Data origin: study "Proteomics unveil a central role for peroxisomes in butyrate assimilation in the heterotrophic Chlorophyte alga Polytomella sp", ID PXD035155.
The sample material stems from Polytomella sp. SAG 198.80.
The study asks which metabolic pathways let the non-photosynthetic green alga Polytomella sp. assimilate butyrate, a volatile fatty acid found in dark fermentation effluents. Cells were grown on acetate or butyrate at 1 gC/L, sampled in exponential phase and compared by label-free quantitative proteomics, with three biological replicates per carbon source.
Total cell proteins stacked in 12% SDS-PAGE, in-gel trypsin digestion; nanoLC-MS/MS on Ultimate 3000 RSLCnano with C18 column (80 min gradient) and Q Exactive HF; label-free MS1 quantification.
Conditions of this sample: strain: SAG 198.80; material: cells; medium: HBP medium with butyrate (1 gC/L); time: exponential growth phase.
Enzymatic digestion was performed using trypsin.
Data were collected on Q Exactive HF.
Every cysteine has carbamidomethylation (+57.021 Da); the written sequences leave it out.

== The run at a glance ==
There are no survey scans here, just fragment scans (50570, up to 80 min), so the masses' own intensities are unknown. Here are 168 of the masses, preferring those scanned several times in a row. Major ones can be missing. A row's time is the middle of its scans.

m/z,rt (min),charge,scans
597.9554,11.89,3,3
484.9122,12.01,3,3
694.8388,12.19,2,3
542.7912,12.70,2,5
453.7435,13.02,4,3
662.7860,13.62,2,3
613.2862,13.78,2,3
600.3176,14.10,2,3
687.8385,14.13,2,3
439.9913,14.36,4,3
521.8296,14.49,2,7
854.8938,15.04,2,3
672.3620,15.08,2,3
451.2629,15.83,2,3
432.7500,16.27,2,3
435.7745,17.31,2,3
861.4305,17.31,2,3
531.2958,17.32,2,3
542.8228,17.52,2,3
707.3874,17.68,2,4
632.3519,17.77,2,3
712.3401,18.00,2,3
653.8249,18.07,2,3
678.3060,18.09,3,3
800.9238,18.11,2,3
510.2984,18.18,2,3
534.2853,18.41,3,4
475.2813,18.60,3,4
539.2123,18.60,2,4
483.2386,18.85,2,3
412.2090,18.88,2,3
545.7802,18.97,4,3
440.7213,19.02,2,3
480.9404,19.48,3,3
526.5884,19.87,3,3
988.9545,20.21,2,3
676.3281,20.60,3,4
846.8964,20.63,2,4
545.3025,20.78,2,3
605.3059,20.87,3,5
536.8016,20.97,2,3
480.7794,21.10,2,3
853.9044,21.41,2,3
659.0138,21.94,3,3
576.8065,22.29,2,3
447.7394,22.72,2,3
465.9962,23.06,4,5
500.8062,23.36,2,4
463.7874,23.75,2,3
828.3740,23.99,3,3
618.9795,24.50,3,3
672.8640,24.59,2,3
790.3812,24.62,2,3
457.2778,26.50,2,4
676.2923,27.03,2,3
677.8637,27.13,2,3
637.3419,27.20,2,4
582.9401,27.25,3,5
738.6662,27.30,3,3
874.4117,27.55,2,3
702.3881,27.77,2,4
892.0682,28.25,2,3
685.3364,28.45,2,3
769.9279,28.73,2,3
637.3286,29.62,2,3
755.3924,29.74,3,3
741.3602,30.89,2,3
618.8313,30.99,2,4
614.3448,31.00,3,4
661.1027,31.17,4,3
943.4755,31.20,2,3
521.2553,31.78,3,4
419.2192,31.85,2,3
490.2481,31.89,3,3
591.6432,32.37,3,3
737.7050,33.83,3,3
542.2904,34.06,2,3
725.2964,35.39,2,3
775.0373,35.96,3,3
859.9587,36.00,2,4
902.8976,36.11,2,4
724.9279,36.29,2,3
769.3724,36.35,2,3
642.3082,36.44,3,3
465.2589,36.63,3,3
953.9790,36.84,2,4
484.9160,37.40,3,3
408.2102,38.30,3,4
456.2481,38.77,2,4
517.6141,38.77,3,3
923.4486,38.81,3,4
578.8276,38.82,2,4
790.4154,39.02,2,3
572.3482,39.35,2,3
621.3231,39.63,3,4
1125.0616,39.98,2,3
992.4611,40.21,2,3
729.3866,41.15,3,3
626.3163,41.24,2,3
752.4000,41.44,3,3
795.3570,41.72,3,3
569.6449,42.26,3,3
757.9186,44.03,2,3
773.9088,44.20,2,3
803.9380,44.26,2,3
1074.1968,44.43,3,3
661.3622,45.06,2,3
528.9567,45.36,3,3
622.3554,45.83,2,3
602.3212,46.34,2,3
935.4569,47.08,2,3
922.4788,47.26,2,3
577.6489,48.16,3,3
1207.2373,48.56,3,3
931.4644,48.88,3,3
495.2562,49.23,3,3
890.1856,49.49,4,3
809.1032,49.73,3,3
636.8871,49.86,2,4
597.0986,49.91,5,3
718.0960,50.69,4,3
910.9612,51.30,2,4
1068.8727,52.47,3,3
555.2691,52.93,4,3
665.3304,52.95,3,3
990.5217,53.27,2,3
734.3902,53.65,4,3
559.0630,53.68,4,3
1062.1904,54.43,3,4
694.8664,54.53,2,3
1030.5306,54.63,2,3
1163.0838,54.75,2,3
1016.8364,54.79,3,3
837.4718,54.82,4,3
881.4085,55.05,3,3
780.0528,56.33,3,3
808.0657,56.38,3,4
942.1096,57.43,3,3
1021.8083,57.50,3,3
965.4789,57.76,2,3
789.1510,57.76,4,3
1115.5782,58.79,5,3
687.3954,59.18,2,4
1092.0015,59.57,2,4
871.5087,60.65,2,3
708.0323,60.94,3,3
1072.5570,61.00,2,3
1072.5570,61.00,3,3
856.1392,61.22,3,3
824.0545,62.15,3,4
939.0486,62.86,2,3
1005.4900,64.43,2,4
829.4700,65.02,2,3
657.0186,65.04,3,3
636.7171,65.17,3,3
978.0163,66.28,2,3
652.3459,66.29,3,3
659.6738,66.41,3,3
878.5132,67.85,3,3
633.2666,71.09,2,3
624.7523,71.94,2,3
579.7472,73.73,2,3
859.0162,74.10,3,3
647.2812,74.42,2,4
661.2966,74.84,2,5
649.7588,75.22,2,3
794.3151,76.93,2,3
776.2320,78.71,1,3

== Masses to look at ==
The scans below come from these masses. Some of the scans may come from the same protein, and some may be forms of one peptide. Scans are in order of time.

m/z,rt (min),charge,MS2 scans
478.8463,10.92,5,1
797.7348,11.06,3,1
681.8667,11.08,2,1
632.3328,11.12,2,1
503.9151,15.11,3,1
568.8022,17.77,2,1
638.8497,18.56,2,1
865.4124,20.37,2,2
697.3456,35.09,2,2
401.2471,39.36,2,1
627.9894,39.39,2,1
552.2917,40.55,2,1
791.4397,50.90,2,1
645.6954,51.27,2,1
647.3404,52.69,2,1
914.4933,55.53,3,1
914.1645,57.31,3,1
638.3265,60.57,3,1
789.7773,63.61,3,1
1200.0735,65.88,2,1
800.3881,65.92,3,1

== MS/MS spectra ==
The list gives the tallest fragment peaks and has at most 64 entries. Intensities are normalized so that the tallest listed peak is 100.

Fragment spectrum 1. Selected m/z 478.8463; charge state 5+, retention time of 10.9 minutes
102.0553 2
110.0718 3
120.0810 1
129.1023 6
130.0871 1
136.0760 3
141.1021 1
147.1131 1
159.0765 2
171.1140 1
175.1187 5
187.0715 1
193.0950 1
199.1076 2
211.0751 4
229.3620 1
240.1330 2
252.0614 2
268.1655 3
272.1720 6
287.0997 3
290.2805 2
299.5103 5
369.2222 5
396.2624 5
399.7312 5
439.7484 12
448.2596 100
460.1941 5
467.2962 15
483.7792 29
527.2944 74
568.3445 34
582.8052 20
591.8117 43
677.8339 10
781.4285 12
Call: KPVAATPAGENGDESAPTTARPPR
Match confidence: confident, 99%
Labelled peaks:
m/z 448.2596: y8 2+
m/z 527.2944: y10 2+
m/z 591.8117: y11 2+
m/z 568.3445: b6
m/z 483.7792: y9 2+
m/z 582.8052: y11-H2O 2+
m/z 467.2962: b5
m/z 439.7484: y8-NH3 2+
m/z 781.4285: y7-NH3
m/z 677.8339: y13 2+
m/z 272.1720: y2
m/z 399.7312: y7 2+
m/z 396.2624: b4
m/z 369.2222: y3
m/z 175.1187: y1
m/z 287.0997: internal-NGD
m/z 268.1655: internal-PVA
m/z 102.0553: Imm-E
m/z 159.0765: internal-SA
m/z 199.1076: internal-TP
m/z 187.0715: internal-GE
m/z 171.1140: internal-VA

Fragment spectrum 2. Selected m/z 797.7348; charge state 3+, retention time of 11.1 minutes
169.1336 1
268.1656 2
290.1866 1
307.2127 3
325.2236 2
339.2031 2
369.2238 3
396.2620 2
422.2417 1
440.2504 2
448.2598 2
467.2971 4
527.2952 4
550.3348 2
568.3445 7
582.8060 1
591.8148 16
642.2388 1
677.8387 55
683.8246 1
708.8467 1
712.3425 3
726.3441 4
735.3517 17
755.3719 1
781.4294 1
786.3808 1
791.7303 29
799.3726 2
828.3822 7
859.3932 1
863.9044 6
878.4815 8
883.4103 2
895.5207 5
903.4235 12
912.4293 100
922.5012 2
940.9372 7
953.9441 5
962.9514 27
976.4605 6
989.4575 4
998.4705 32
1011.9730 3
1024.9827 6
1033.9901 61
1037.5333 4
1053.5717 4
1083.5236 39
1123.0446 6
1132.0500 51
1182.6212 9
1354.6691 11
Against scan 1, this peptide measures about 0.99 Da heavier. Shared peaks include scan 1's b4, b5, b6, y3, y8 2+, y10 2+, y11 2+ and y13 2+.
Call: KPVAATPAGEN[Deamidated]GDESAPTTARPPR
Match confidence: confident, 99%
Labelled peaks:
m/z 912.4293: y18 2+
m/z 1033.9901: y21 2+
m/z 677.8387: y13 2+
m/z 1132.0500: y23 2+
m/z 1083.5236: y22 2+
m/z 998.4705: y20 2+
m/z 791.7303: prec-H2O 3+
m/z 962.9514: y19 2+
m/z 735.3517: y14 2+
m/z 591.8148: y11 2+
m/z 903.4235: y18-H2O 2+
m/z 1354.6691: y13
m/z 1182.6212: y11
m/z 878.4815: y8-NH3
m/z 828.3822: y16 2+
m/z 568.3445: b6
m/z 1024.9827: y21-H2O 2+
m/z 1123.0446: y23-H2O 2+
m/z 863.9044: y17 2+
m/z 953.9441: y19-H2O 2+
m/z 527.2952: y10 2+
m/z 1053.5717: y10
m/z 726.3441: y14-H2O 2+
m/z 1037.5333: b11
m/z 989.4575: y20-H2O 2+
m/z 467.2971: b5
m/z 369.2238: y3
m/z 307.2127: b3-H2O
m/z 396.2620: b4
m/z 440.2504: internal-PVAAT
m/z 268.1656: internal-PVA
m/z 448.2598: y8 2+
m/z 325.2236: b3
m/z 550.3348: b6-H2O
m/z 339.2031: internal-PVAA
m/z 922.5012: b10
m/z 781.4294: y7-NH3
m/z 582.8060: y11-H2O 2+

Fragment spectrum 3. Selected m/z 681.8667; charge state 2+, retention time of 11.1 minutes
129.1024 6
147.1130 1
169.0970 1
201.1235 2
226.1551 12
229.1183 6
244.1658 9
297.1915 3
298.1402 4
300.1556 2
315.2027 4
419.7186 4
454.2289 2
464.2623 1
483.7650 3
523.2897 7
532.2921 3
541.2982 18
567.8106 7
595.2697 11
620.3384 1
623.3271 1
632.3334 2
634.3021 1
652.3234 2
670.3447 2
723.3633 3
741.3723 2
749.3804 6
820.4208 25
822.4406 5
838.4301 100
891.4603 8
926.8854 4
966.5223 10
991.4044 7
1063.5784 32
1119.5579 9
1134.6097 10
Call: VEAPKPAEPEAPK
Match confidence: confident, 99%
Labelled peaks:
m/z 838.4301: y8
m/z 1063.5784: y10
m/z 820.4208: y8-H2O
m/z 541.2982: y5
m/z 226.1551: y2-H2O
m/z 595.2697: internal-PAEPEA
m/z 966.5223: y9
m/z 1134.6097: y11
m/z 244.1658: y2
m/z 1119.5579: b11
m/z 523.2897: y5-H2O
m/z 567.8106: y11 2+
m/z 229.1183: b2
m/z 129.1024: y1-H2O
m/z 822.4406: b8
m/z 298.1402: internal-EAP
m/z 315.2027: y3
m/z 419.7186: y8 2+
m/z 483.7650: y9 2+
m/z 723.3633: y7-H2O
m/z 532.2921: y10 2+
m/z 297.1915: y3-H2O
m/z 201.1235: a2
m/z 741.3723: y7
m/z 652.3234: y6-H2O
m/z 670.3447: y6
m/z 632.3334: y12 2+
m/z 300.1556: b3
m/z 147.1130: y1
m/z 623.3271: y12-H2O 2+
m/z 620.3384: internal-PKPAEP
m/z 169.0970: internal-AP

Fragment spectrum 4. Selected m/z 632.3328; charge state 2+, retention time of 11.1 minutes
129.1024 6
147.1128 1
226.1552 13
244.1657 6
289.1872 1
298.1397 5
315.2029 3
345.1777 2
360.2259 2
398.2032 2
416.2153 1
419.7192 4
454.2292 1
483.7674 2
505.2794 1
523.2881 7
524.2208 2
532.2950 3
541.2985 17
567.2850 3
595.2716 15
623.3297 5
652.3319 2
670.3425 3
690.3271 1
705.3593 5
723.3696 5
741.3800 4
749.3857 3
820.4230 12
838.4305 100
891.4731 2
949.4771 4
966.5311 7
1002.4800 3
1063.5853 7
Against scan 3, the neutral mass is about 99.07 Da lighter. Shared peaks include scan 3's y6, y7, y8, y8 2+, y9, y9 2+, y10 and y10 2+. Shifted by that mass: scan 3's b8 to 723.3696 (b7 here).
Call: EAPKPAEPEAPK
Match confidence: confident, 99%
Labelled peaks:
m/z 838.4305: y8
m/z 541.2985: y5
m/z 595.2716: internal-PAEPEA
m/z 226.1552: y2-H2O
m/z 820.4230: b8
m/z 1063.5853: y10
m/z 523.2881: b5
m/z 966.5311: y9
m/z 244.1657: y2
m/z 129.1024: y1-H2O
m/z 623.3297: prec-H2O 2+
m/z 298.1397: b3
m/z 723.3696: b7
m/z 705.3593: b7-H2O
m/z 419.7192: y8 2+
m/z 741.3800: y7
m/z 532.2950: y10 2+
m/z 670.3425: y6
m/z 315.2029: y3
m/z 483.7674: y9 2+
m/z 652.3319: y6-H2O
m/z 147.1128: y1
m/z 505.2794: b5-H2O

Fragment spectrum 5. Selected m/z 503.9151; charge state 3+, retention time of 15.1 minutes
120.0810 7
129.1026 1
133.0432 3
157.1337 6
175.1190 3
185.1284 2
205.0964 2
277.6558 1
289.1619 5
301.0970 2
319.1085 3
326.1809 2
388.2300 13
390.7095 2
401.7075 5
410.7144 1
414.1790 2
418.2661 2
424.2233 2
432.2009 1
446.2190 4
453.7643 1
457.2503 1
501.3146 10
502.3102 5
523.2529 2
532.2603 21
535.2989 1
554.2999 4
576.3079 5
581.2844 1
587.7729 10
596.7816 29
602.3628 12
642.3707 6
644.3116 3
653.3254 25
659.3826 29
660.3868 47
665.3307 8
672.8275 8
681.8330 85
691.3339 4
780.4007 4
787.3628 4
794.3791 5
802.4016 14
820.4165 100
Call: FGLESERDNSLSR
Match confidence: confident, 99%
Labelled peaks:
m/z 681.8330: y12 2+
m/z 596.7816: y10 2+
m/z 653.3254: y11 2+
m/z 532.2603: y9 2+
m/z 587.7729: y10-H2O 2+
m/z 672.8275: y12-H2O 2+
m/z 120.0810: Imm-F
m/z 576.3079: y5
m/z 691.3339: y6
m/z 644.3116: y11-H2O 2+
m/z 175.1190: y1
m/z 424.2233: y7 2+
m/z 205.0964: b2
m/z 523.2529: y9-H2O 2+

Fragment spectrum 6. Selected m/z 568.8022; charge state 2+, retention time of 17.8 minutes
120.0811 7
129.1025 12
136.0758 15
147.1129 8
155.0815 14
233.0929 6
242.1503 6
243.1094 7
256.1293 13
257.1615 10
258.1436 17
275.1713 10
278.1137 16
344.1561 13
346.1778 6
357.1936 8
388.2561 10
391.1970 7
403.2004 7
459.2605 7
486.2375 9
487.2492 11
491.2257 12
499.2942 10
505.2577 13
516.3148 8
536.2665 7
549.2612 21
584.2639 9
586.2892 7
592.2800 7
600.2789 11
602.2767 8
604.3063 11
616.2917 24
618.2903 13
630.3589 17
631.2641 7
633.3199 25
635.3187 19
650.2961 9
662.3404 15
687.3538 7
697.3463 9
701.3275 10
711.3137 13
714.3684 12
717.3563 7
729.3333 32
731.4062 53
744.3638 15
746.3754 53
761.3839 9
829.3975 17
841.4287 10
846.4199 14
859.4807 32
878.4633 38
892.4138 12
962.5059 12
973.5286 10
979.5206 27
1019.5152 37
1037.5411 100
Call: YNLLQEQTK
Match confidence: leaning, 80%
Other candidates: YNLLQETQK [doubtful, 20%]
The order of two neighbouring residues is in doubt.
Labelled peaks (top candidate):
m/z 859.4807: y7
m/z 633.3199: y5
m/z 616.2917: y5-NH3
m/z 278.1137: b2
m/z 744.3638: b6-NH3
m/z 136.0758: Imm-Y
m/z 505.2577: y4
m/z 129.1025: y1-H2O
m/z 487.2492: b4-NH3
m/z 973.5286: y8
m/z 761.3839: b6
m/z 147.1129: y1
m/z 391.1970: b3

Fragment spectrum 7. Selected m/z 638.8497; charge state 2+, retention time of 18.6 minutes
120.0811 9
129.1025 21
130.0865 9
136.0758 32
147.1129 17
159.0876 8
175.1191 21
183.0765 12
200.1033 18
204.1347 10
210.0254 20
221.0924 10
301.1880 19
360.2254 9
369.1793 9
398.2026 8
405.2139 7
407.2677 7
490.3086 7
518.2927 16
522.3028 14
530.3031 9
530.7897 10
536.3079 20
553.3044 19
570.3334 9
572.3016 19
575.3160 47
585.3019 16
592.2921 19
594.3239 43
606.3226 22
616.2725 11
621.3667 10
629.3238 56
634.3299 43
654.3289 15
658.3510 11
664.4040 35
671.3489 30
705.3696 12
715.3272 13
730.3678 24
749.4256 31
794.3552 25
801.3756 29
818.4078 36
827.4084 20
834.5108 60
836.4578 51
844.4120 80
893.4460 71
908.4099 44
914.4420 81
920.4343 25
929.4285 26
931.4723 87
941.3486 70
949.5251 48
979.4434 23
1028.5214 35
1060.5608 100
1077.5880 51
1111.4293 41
Call: AQQDGIKEFIK
Match confidence: confident, 99%
Labelled peaks:
m/z 1060.5608: y9-NH3
m/z 834.5108: y7
m/z 1077.5880: y9
m/z 594.3239: y10-H2O 2+
m/z 664.4040: y5
m/z 129.1025: y1-H2O
m/z 536.3079: y4
m/z 200.1033: b2
m/z 147.1129: y1
m/z 518.2927: y4-H2O
m/z 183.0765: b2-NH3
m/z 530.7897: y9-NH3 2+
m/z 120.0811: Imm-F
m/z 130.0865: y1-NH3
m/z 405.2139: internal-KEF
m/z 407.2677: y3

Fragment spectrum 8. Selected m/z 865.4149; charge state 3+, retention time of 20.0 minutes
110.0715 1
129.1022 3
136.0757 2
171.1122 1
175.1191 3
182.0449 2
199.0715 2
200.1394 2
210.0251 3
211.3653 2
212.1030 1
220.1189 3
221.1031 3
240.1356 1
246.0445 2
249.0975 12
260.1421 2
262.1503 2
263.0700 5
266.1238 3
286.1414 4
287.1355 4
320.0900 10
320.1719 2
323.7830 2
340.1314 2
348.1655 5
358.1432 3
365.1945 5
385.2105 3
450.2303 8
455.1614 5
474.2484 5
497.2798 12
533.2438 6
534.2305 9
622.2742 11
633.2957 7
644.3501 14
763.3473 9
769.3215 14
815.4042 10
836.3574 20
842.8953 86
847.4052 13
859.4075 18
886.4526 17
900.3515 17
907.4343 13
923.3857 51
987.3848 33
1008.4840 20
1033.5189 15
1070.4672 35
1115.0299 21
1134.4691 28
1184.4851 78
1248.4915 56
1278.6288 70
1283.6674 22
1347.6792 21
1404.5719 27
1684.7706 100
Call: QHVADVMKPGDHGSTFAGNPLVCR picked at isotope +1
Match confidence: fairly confident, 90%
Labelled peaks:
m/z 1684.7706: y16
m/z 842.8953: y16 2+
m/z 1278.6288: y12
m/z 1115.0299: y21 2+
m/z 859.4075: prec-NH3 3+
m/z 886.4526: y8
m/z 1033.5189: y9
m/z 644.3501: y5
m/z 249.0975: b2-NH3
m/z 815.4042: y7
m/z 534.2305: b5-NH3
m/z 763.3473: b7-H2O
m/z 633.2957: b6-NH3
m/z 533.2438: b5-H2O
m/z 348.1655: b3-NH3
m/z 365.1945: b3
m/z 286.1414: internal-VAD
m/z 175.1191: y1
m/z 266.1238: b2
m/z 260.1421: internal-MK
m/z 212.1030: internal-NP
m/z 171.1122: internal-VA
m/z 110.0715: Imm-H

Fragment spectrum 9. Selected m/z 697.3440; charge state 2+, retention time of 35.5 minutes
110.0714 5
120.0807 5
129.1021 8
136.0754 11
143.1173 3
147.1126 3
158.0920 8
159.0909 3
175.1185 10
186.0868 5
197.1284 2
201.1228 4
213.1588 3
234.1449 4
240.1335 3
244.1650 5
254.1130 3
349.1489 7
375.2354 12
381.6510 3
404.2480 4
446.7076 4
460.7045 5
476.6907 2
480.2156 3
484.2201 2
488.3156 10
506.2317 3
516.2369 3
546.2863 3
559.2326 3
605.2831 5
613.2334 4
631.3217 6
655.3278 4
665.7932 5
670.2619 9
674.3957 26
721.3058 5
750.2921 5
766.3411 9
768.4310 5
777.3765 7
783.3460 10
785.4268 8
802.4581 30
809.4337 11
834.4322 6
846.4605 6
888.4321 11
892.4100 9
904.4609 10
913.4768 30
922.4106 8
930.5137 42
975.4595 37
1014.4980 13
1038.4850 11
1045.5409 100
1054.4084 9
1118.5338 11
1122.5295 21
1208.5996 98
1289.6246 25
Call: NAYDQQWLSLR
Match confidence: confident, 99%
Labelled peaks:
m/z 1045.5409: y8
m/z 1208.5996: y9
m/z 930.5137: y7
m/z 802.4581: y6
m/z 913.4768: y7-NH3
m/z 674.3957: y5
m/z 375.2354: y3
m/z 136.0754: Imm-Y
m/z 175.1185: y1
m/z 488.3156: y4
m/z 158.0920: a2
m/z 785.4268: y6-NH3
m/z 349.1489: b3
m/z 631.3217: y10-H2O 2+
m/z 186.0868: b2
m/z 201.1228: internal-LS
m/z 159.0909: Imm-W

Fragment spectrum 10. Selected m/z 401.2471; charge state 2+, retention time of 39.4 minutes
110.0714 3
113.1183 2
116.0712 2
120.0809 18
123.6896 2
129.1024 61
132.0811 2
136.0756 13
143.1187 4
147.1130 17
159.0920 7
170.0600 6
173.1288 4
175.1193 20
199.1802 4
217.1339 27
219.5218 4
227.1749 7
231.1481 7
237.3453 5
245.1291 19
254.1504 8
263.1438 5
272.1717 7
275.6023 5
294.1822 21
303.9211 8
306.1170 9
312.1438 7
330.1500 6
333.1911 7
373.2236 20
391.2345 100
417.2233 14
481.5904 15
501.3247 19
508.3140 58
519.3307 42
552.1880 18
Call: no peptide assigned

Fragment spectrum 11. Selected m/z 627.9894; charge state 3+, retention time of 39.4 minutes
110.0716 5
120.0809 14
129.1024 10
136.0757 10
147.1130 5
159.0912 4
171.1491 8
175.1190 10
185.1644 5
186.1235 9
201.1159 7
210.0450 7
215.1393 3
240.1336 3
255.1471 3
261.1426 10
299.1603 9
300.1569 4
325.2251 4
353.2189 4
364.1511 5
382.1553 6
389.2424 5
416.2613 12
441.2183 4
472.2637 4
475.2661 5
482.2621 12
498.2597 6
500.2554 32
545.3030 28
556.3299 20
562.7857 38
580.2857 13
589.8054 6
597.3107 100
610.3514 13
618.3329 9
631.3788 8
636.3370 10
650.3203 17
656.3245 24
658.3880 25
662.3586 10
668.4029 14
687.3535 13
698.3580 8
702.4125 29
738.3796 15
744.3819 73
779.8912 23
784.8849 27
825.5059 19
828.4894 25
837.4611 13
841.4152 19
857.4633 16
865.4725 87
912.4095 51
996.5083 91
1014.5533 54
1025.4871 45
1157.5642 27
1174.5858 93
Call: GKYEATFDIIFPPNNR
Match confidence: confident, 99%
Labelled peaks:
m/z 597.3107: y5
m/z 744.3819: y6
m/z 912.4095: b8
m/z 1025.4871: b9
m/z 500.2554: y4
m/z 650.3203: b6
m/z 857.4633: y7
m/z 120.0809: Imm-F
m/z 580.2857: y5-NH3
m/z 136.0757: Imm-Y
m/z 175.1190: y1
m/z 186.1235: b2
m/z 299.1603: y5 2+
m/z 364.1511: internal-YEA

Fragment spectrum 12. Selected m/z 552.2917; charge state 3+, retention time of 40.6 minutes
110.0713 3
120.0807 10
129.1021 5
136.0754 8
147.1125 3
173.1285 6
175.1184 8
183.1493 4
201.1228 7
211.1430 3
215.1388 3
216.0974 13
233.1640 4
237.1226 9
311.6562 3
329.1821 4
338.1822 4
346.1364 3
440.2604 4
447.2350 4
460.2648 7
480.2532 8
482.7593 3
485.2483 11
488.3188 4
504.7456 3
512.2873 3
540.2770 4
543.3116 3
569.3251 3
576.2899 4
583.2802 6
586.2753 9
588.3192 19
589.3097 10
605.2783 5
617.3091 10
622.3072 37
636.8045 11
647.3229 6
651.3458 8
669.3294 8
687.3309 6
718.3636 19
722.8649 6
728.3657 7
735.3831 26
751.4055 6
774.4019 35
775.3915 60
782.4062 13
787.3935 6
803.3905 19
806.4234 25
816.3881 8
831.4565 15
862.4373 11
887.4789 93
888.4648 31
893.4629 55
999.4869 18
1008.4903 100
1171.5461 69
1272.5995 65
Call: VGILTYDSALHFYR
Match confidence: confident, 99%
Labelled peaks:
m/z 1008.4903: y8
m/z 1171.5461: y9
m/z 1272.5995: y10
m/z 893.4629: y7
m/z 622.3072: y4
m/z 735.3831: y5
m/z 806.4234: y6
m/z 718.3636: y5-NH3
m/z 485.2483: y3
m/z 636.8045: y10 2+
m/z 120.0807: Imm-F
m/z 586.2753: y9 2+
m/z 175.1184: y1
m/z 136.0754: Imm-Y
m/z 605.2783: y4-NH3
m/z 129.1021: a2
m/z 338.1822: y2
m/z 447.2350: y7 2+
m/z 215.1388: internal-LT
m/z 504.7456: y8 2+
m/z 311.6562: y4 2+
m/z 110.0713: Imm-H

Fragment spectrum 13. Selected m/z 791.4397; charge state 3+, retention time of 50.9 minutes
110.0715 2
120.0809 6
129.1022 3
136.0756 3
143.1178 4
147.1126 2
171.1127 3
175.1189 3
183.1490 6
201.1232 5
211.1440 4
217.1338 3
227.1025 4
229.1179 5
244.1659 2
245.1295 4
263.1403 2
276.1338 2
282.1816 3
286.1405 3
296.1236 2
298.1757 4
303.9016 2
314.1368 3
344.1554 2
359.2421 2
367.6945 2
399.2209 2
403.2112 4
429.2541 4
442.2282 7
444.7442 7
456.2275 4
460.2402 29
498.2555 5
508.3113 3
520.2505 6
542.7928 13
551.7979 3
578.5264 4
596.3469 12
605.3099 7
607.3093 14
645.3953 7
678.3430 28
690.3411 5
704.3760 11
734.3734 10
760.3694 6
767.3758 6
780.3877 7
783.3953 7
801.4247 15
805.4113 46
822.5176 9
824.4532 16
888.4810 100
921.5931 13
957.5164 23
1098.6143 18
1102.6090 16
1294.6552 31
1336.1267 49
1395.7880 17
Call: GIPESALVHAPLSPLPIAFPTDK picked at isotope +2
Match confidence: fairly confident, 90%
Labelled peaks:
m/z 888.4810: y8
m/z 460.2402: y4
m/z 678.3430: y6
m/z 957.5164: b10-H2O
m/z 1098.6143: y10
m/z 1395.7880: y13
m/z 607.3093: y5
m/z 444.7442: y8 2+
m/z 442.2282: y4-H2O
m/z 183.1490: internal-IP-CO
m/z 120.0809: Imm-F
m/z 201.1232: internal-LS
m/z 498.2555: internal-PESAL
m/z 143.1178: a2
m/z 245.1295: internal-FP
m/z 298.1757: internal-PLS
m/z 227.1025: internal-PE
m/z 211.1440: internal-IP
m/z 508.3113: internal-PLSPL
m/z 129.1022: y1-H2O
m/z 217.1338: internal-FP-CO
m/z 282.1816: internal-APL
m/z 171.1127: b2
m/z 314.1368: internal-PES
m/z 110.0715: Imm-H
m/z 147.1126: y1
m/z 296.1236: internal-PES-H2O

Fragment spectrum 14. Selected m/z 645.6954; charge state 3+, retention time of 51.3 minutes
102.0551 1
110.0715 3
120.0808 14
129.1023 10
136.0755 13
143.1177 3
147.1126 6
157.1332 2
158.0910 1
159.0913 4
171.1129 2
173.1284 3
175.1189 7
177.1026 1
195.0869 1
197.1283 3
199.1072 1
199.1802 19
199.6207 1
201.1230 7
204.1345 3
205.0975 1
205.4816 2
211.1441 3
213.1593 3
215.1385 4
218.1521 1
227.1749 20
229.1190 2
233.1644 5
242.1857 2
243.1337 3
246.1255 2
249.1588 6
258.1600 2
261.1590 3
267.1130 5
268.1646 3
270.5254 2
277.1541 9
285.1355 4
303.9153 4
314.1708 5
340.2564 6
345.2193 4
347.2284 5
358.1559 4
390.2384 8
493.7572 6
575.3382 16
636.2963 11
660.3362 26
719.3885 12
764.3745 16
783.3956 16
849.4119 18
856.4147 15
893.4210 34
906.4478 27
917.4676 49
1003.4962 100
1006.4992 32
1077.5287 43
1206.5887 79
Call: LLLLYLEAIEKTDSEGK
Match confidence: confident, 99%
Labelled peaks:
m/z 1206.5887: y11
m/z 1077.5287: y10
m/z 893.4210: y8
m/z 1006.4992: y9
m/z 660.3362: y12 2+
m/z 227.1749: b2
m/z 199.1802: a2
m/z 764.3745: y7
m/z 136.0755: Imm-Y
m/z 129.1023: y1-H2O
m/z 277.1541: internal-LY
m/z 390.2384: internal-LLY
m/z 340.2564: b3
m/z 249.1588: internal-LY-CO
m/z 147.1126: y1
m/z 314.1708: internal-LEA
m/z 215.1385: internal-LE-CO
m/z 243.1337: internal-LE
m/z 204.1345: y2
m/z 102.0551: Imm-E

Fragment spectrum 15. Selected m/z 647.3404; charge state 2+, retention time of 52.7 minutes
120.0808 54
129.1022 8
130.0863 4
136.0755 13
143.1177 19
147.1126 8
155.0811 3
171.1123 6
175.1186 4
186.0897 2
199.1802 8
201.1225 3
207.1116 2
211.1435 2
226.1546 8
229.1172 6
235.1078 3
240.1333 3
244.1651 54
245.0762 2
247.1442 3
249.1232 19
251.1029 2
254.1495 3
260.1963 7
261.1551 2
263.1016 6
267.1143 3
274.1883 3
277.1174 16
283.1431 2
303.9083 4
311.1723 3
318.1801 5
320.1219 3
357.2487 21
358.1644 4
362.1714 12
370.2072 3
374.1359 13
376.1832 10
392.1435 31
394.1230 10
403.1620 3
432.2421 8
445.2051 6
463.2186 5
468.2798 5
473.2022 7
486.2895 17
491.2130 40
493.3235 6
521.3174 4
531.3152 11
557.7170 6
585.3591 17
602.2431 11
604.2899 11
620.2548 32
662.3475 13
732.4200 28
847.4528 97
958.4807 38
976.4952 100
Call: GLFEDFVELPK
Match confidence: confident, 99%
Labelled peaks:
m/z 976.4952: y8
m/z 847.4528: y7
m/z 120.0808: Imm-F
m/z 244.1651: y2
m/z 491.2130: internal-EDFV
m/z 958.4807: y8-H2O
m/z 392.1435: internal-FED
m/z 732.4200: y6
m/z 357.2487: y3
m/z 143.1177: a2
m/z 249.1232: internal-FE-CO
m/z 585.3591: y5
m/z 486.2895: y4
m/z 277.1174: internal-FE
m/z 374.1359: internal-FED-H2O
m/z 362.1714: internal-DFV
m/z 376.1832: internal-FVE
m/z 226.1546: y2-H2O
m/z 129.1022: y1-H2O
m/z 147.1126: y1
m/z 171.1123: b2
m/z 263.1016: internal-DF
m/z 229.1172: internal-VE
m/z 318.1801: b3
m/z 468.2798: y4-H2O
m/z 130.0863: y1-NH3
m/z 247.1442: internal-FV
m/z 201.1225: internal-VE-CO
m/z 235.1078: internal-DF-CO
m/z 245.0762: internal-ED
m/z 211.1435: internal-LP

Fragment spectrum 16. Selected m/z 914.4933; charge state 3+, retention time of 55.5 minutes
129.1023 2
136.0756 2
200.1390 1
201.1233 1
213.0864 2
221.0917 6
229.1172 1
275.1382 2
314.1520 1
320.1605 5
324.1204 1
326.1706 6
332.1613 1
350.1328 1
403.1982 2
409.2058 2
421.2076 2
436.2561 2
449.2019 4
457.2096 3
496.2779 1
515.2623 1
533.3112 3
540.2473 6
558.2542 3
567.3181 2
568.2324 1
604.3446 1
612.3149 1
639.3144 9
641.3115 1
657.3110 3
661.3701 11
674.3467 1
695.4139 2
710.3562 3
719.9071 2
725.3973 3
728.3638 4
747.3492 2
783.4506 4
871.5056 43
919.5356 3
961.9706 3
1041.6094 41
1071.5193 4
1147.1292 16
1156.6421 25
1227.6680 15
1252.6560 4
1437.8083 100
Call: YGVEPDIMTVAKPLAN[Deamidated]GLPIGACLLK
Match confidence: fairly confident, 90%
Labelled peaks:
m/z 1437.8083: y14
m/z 871.5056: y8
m/z 1041.6094: y10
m/z 1156.6421: y11
m/z 1147.1292: y22 2+
m/z 1227.6680: y12
m/z 661.3701: y6
m/z 326.1706: internal-VEP
m/z 221.0917: b2
m/z 320.1605: b3
m/z 449.2019: b4
m/z 783.4506: y15 2+
m/z 533.3112: y4
m/z 457.2096: internal-PDIM
m/z 558.2542: internal-PDIMT
m/z 421.2076: a4
m/z 436.2561: y8 2+
m/z 403.1982: internal-MTVA
m/z 213.0864: internal-PD
m/z 129.1023: y1-H2O
m/z 136.0756: Imm-Y
m/z 612.3149: internal-PIGACL
m/z 604.3446: y5
m/z 229.1172: internal-VE
m/z 314.1520: internal-MTV-H2O
m/z 201.1233: internal-TV
m/z 200.1390: internal-AK
m/z 332.1613: internal-MTV

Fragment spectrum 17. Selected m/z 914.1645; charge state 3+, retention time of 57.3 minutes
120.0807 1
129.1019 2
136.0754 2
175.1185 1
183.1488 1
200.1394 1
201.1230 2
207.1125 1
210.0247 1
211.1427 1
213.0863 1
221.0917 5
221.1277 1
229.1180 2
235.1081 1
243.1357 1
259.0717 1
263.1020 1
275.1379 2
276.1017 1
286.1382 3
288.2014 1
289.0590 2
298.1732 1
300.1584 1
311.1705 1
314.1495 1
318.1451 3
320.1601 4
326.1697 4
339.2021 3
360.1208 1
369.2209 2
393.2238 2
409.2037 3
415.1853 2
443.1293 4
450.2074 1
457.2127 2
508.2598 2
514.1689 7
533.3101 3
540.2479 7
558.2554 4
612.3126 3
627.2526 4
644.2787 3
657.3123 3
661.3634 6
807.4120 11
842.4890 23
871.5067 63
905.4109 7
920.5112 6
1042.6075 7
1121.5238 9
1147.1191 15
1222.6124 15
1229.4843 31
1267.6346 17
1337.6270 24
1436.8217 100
Compared with scan 16, the neutral mass is about 0.99 Da lighter. The peaks in common include that scan's b2, b3, y4, y6 and y8. Moved by the same mass: scan 16's y14 to 1436.8217.
Call: YGVEPDIMTVAKPLANGLPIGACLLK
Match confidence: fairly confident, 90%
Labelled peaks:
m/z 1436.8217: y14
m/z 871.5067: y8
m/z 905.4109: b8
m/z 661.3634: y6
m/z 221.0917: b2
m/z 320.1601: b3
m/z 326.1697: internal-VEP
m/z 558.2554: internal-PDIMT
m/z 612.3126: internal-PIGACL
m/z 533.3101: y4
m/z 286.1382: internal-GVE
m/z 339.2021: internal-PIGA
m/z 457.2127: internal-PDIM
m/z 129.1019: y1-H2O
m/z 229.1180: internal-VE
m/z 136.0754: Imm-Y
m/z 201.1230: internal-TV
m/z 213.0863: internal-PD
m/z 183.1488: internal-PL-CO
m/z 200.1394: internal-AK
m/z 211.1427: internal-PL

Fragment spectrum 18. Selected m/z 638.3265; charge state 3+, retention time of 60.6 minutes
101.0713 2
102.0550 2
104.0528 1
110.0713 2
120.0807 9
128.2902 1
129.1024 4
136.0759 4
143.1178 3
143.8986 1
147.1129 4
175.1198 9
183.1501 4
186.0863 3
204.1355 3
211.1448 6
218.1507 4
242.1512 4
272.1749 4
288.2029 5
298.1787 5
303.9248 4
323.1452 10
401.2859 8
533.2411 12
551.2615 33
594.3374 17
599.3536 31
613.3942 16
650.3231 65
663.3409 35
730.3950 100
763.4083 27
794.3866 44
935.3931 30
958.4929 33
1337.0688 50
Call: GGAHVEVLQEVMM[Oxidation]DILR
Match confidence: fairly confident, 90%
Other candidates: GGAHVEVLQEVM[Oxidation]MDILR [doubtful, 5%]
Too few site-determining ions to place the modification firmly.
Labelled peaks (top candidate):
m/z 650.3231: b7
m/z 794.3866: y6
m/z 663.3409: y5
m/z 551.2615: b6
m/z 599.3536: y5-CH4SO
m/z 763.4083: b8
m/z 533.2411: b6-H2O
m/z 323.1452: b4
m/z 175.1198: y1
m/z 401.2859: y3
m/z 288.2029: y2
m/z 242.1512: internal-LQ
m/z 186.0863: b3
m/z 110.0713: Imm-H
m/z 101.0713: Imm-Q
m/z 102.0550: Imm-E
m/z 104.0528: Imm-M

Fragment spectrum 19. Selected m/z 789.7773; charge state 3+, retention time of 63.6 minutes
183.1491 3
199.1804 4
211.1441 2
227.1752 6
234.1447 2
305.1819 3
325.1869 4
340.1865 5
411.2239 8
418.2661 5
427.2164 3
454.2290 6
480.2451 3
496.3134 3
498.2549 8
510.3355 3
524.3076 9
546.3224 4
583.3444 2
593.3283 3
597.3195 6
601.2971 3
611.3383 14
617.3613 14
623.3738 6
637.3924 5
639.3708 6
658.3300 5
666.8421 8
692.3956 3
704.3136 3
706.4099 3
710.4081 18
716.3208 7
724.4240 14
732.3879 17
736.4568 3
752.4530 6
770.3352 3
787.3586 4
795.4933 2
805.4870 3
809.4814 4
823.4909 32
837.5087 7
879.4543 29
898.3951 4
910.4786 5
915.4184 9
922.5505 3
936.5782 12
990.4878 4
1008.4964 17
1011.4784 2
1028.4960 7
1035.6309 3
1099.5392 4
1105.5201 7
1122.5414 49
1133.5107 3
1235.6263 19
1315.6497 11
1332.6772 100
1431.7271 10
Call: not identified

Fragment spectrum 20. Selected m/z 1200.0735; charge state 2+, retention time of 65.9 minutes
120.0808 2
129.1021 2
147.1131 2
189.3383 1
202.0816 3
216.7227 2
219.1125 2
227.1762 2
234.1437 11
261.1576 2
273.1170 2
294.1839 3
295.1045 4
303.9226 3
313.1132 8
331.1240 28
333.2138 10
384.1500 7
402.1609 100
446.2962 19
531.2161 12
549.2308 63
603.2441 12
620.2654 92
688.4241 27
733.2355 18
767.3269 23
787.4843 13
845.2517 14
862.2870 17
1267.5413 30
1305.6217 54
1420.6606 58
Call: [Acetyl]-SSNAFAFLVDDCENVELLVSK
Match confidence: confident, 99%
Labelled peaks:
m/z 402.1609: b4
m/z 620.2654: b6
m/z 549.2308: b5
m/z 1420.6606: y12
m/z 1305.6217: y11
m/z 331.1240: b3
m/z 688.4241: y6
m/z 767.3269: b7
m/z 446.2962: y4
m/z 787.4843: y7
m/z 603.2441: b6-NH3
m/z 531.2161: b5-H2O
m/z 234.1437: y2
m/z 333.2138: y3
m/z 313.1132: b3-H2O
m/z 384.1500: b4-H2O
m/z 202.0816: internal-SN
m/z 219.1125: internal-AF
m/z 261.1576: internal-FL
m/z 273.1170: internal-SNA
m/z 120.0808: Imm-F
m/z 147.1131: y1
m/z 129.1021: y1-H2O
m/z 227.1762: internal-LL

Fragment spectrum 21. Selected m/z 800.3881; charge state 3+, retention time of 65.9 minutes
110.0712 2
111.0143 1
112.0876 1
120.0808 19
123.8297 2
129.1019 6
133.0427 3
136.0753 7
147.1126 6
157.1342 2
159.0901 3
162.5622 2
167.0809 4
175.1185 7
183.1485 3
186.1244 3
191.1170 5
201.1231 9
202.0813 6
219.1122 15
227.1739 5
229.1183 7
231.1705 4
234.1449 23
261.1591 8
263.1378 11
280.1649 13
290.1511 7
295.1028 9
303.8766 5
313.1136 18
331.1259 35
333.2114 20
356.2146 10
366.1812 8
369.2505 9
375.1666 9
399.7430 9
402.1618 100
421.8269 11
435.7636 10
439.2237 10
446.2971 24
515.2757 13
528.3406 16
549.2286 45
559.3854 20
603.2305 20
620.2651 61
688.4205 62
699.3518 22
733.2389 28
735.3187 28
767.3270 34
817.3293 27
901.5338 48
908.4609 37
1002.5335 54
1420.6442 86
The same neutral mass as scan 20, in a different charge state and at about the same time. The peaks in common include that scan's b6, b7, y1, y2, y3, y4, y6 and y12.
Call: [Acetyl]-SSNAFAFLVDDCENVELLVSK
Match confidence: confident, 99%
Labelled peaks:
m/z 402.1618: b4
m/z 1420.6442: y12
m/z 688.4205: y6
m/z 620.2651: b6
m/z 901.5338: y8
m/z 549.2286: b5
m/z 331.1259: b3
m/z 767.3270: b7
m/z 446.2971: y4
m/z 234.1449: y2
m/z 333.2114: y3
m/z 559.3854: y5
m/z 120.0808: Imm-F
m/z 313.1136: b3-H2O
m/z 219.1122: internal-AF
m/z 356.2146: internal-ELL
m/z 201.1231: internal-VE-CO
m/z 366.1812: internal-FAF
m/z 261.1591: internal-FL
m/z 229.1183: internal-VE
m/z 290.1511: internal-AFA
m/z 147.1126: y1
m/z 202.0813: internal-SN
m/z 129.1019: y1-H2O
m/z 191.1170: internal-AF-CO
m/z 227.1739: internal-LL
m/z 133.0427: Imm-C(cam)

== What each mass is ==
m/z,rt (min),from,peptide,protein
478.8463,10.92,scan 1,KPVAATPAGENGDESAPTTARPPR,Hyaluronan/mRNA-binding protein domain-containing protein (A0A7S0YTE5)
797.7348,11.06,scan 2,KPVAATPAGEN[Deamidated]GDESAPTTARPPR,Hyaluronan/mRNA-binding protein domain-containing protein (A0A7S0YTE5)
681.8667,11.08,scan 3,VEAPKPAEPEAPK,Hyaluronan/mRNA-binding protein domain-containing protein (A0A7S0YTE5)
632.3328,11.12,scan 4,EAPKPAEPEAPK,Hyaluronan/mRNA-binding protein domain-containing protein (A0A7S0YTE5)
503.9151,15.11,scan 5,FGLESERDNSLSR,RRM domain-containing protein (A0A7S0YE99)
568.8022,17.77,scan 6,YNLLQEQTK (uncertain),"Uncharacterized protein (A0A7S0YJM7), if the peptide is right"
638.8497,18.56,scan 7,AQQDGIKEFIK,Uncharacterized protein (A0A7S0YJM7)
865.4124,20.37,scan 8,QHVADVMKPGDHGSTFAGNPLVCR picked at isotope +1,Acetylornithine aminotransferase (A6XGV6)
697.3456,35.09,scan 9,NAYDQQWLSLR,Glutathione synthase substrate-binding domain-containing protein (A0A7S0UPY6)
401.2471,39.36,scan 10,unknown,-
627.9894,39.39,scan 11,GKYEATFDIIFPPNNR,Uncharacterized protein (A0A7S0YJM7)
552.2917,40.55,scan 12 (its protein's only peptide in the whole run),VGILTYDSALHFYR,Uncharacterized protein (A0A6U0YFR5) (rests on one peptide)
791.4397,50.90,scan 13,GIPESALVHAPLSPLPIAFPTDK picked at isotope +2,Glutathione synthase substrate-binding domain-containing protein (A0A7S0UPY6)
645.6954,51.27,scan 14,LLLLYLEAIEKTDSEGK,Clathrin/coatomer adaptor adaptin-like N-terminal domain-containing protein (A0A7S0VJ97)
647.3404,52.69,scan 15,GLFEDFVELPK,Uncharacterized protein (A0A7S0YJM7)
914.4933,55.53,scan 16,YGVEPDIMTVAKPLAN[Deamidated]GLPIGACLLK,Acetylornithine aminotransferase (A6XGV6)
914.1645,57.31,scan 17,YGVEPDIMTVAKPLANGLPIGACLLK,Acetylornithine aminotransferase (A6XGV6)
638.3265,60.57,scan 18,GGAHVEVLQEVMM[Oxidation]DILR (site uncertain),Clathrin/coatomer adaptor adaptin-like N-terminal domain-containing protein (A0A7S0VJ97)
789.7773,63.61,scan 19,unknown,-
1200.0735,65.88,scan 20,[Acetyl]-SSNAFAFLVDDCENVELLVSK,Hyaluronan/mRNA-binding protein domain-containing protein (A0A7S0YTE5)
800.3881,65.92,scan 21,[Acetyl]-SSNAFAFLVDDCENVELLVSK,Hyaluronan/mRNA-binding protein domain-containing protein (A0A7S0YTE5)

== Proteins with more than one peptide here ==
- Scans 1, 2, 3, 4, 20 and 21: 4 peptides of Hyaluronan/mRNA-binding protein domain-containing protein (PPAR00522_LOCUS22063, A0A7S0YTE5, Polytomella parva). These scans cover residues 2-22, 32-44 and 90-113 of its 187 residues.
- Scans 7, 11 and 15: 3 peptides of Uncharacterized protein (PPAR00522_LOCUS14434, A0A7S0YJM7, Polytomella parva). These scans cover residues 2-23 and 187-202 of its 207 residues. Scan 6 may belong here too.
- Scans 8, 16 and 17: 2 peptides of Acetylornithine aminotransferase (A6XGV6, Polytomella parva). These scans cover residues 29-78 of its 190 residues.
- Scans 9 and 13: 2 peptides of Glutathione synthase substrate-binding domain-containing protein (PPAR00522_LOCUS1200, A0A7S0UPY6, Polytomella parva). These scans cover residues 147-169 and 331-341 of its 381 residues.
- Scans 14 and 18: 2 peptides of Clathrin/coatomer adaptor adaptin-like N-terminal domain-containing protein (PPAR00522_LOCUS16771, A0A7S0VJ97, Polytomella parva). These scans cover residues 75-91 and 312-328 of its 501 residues.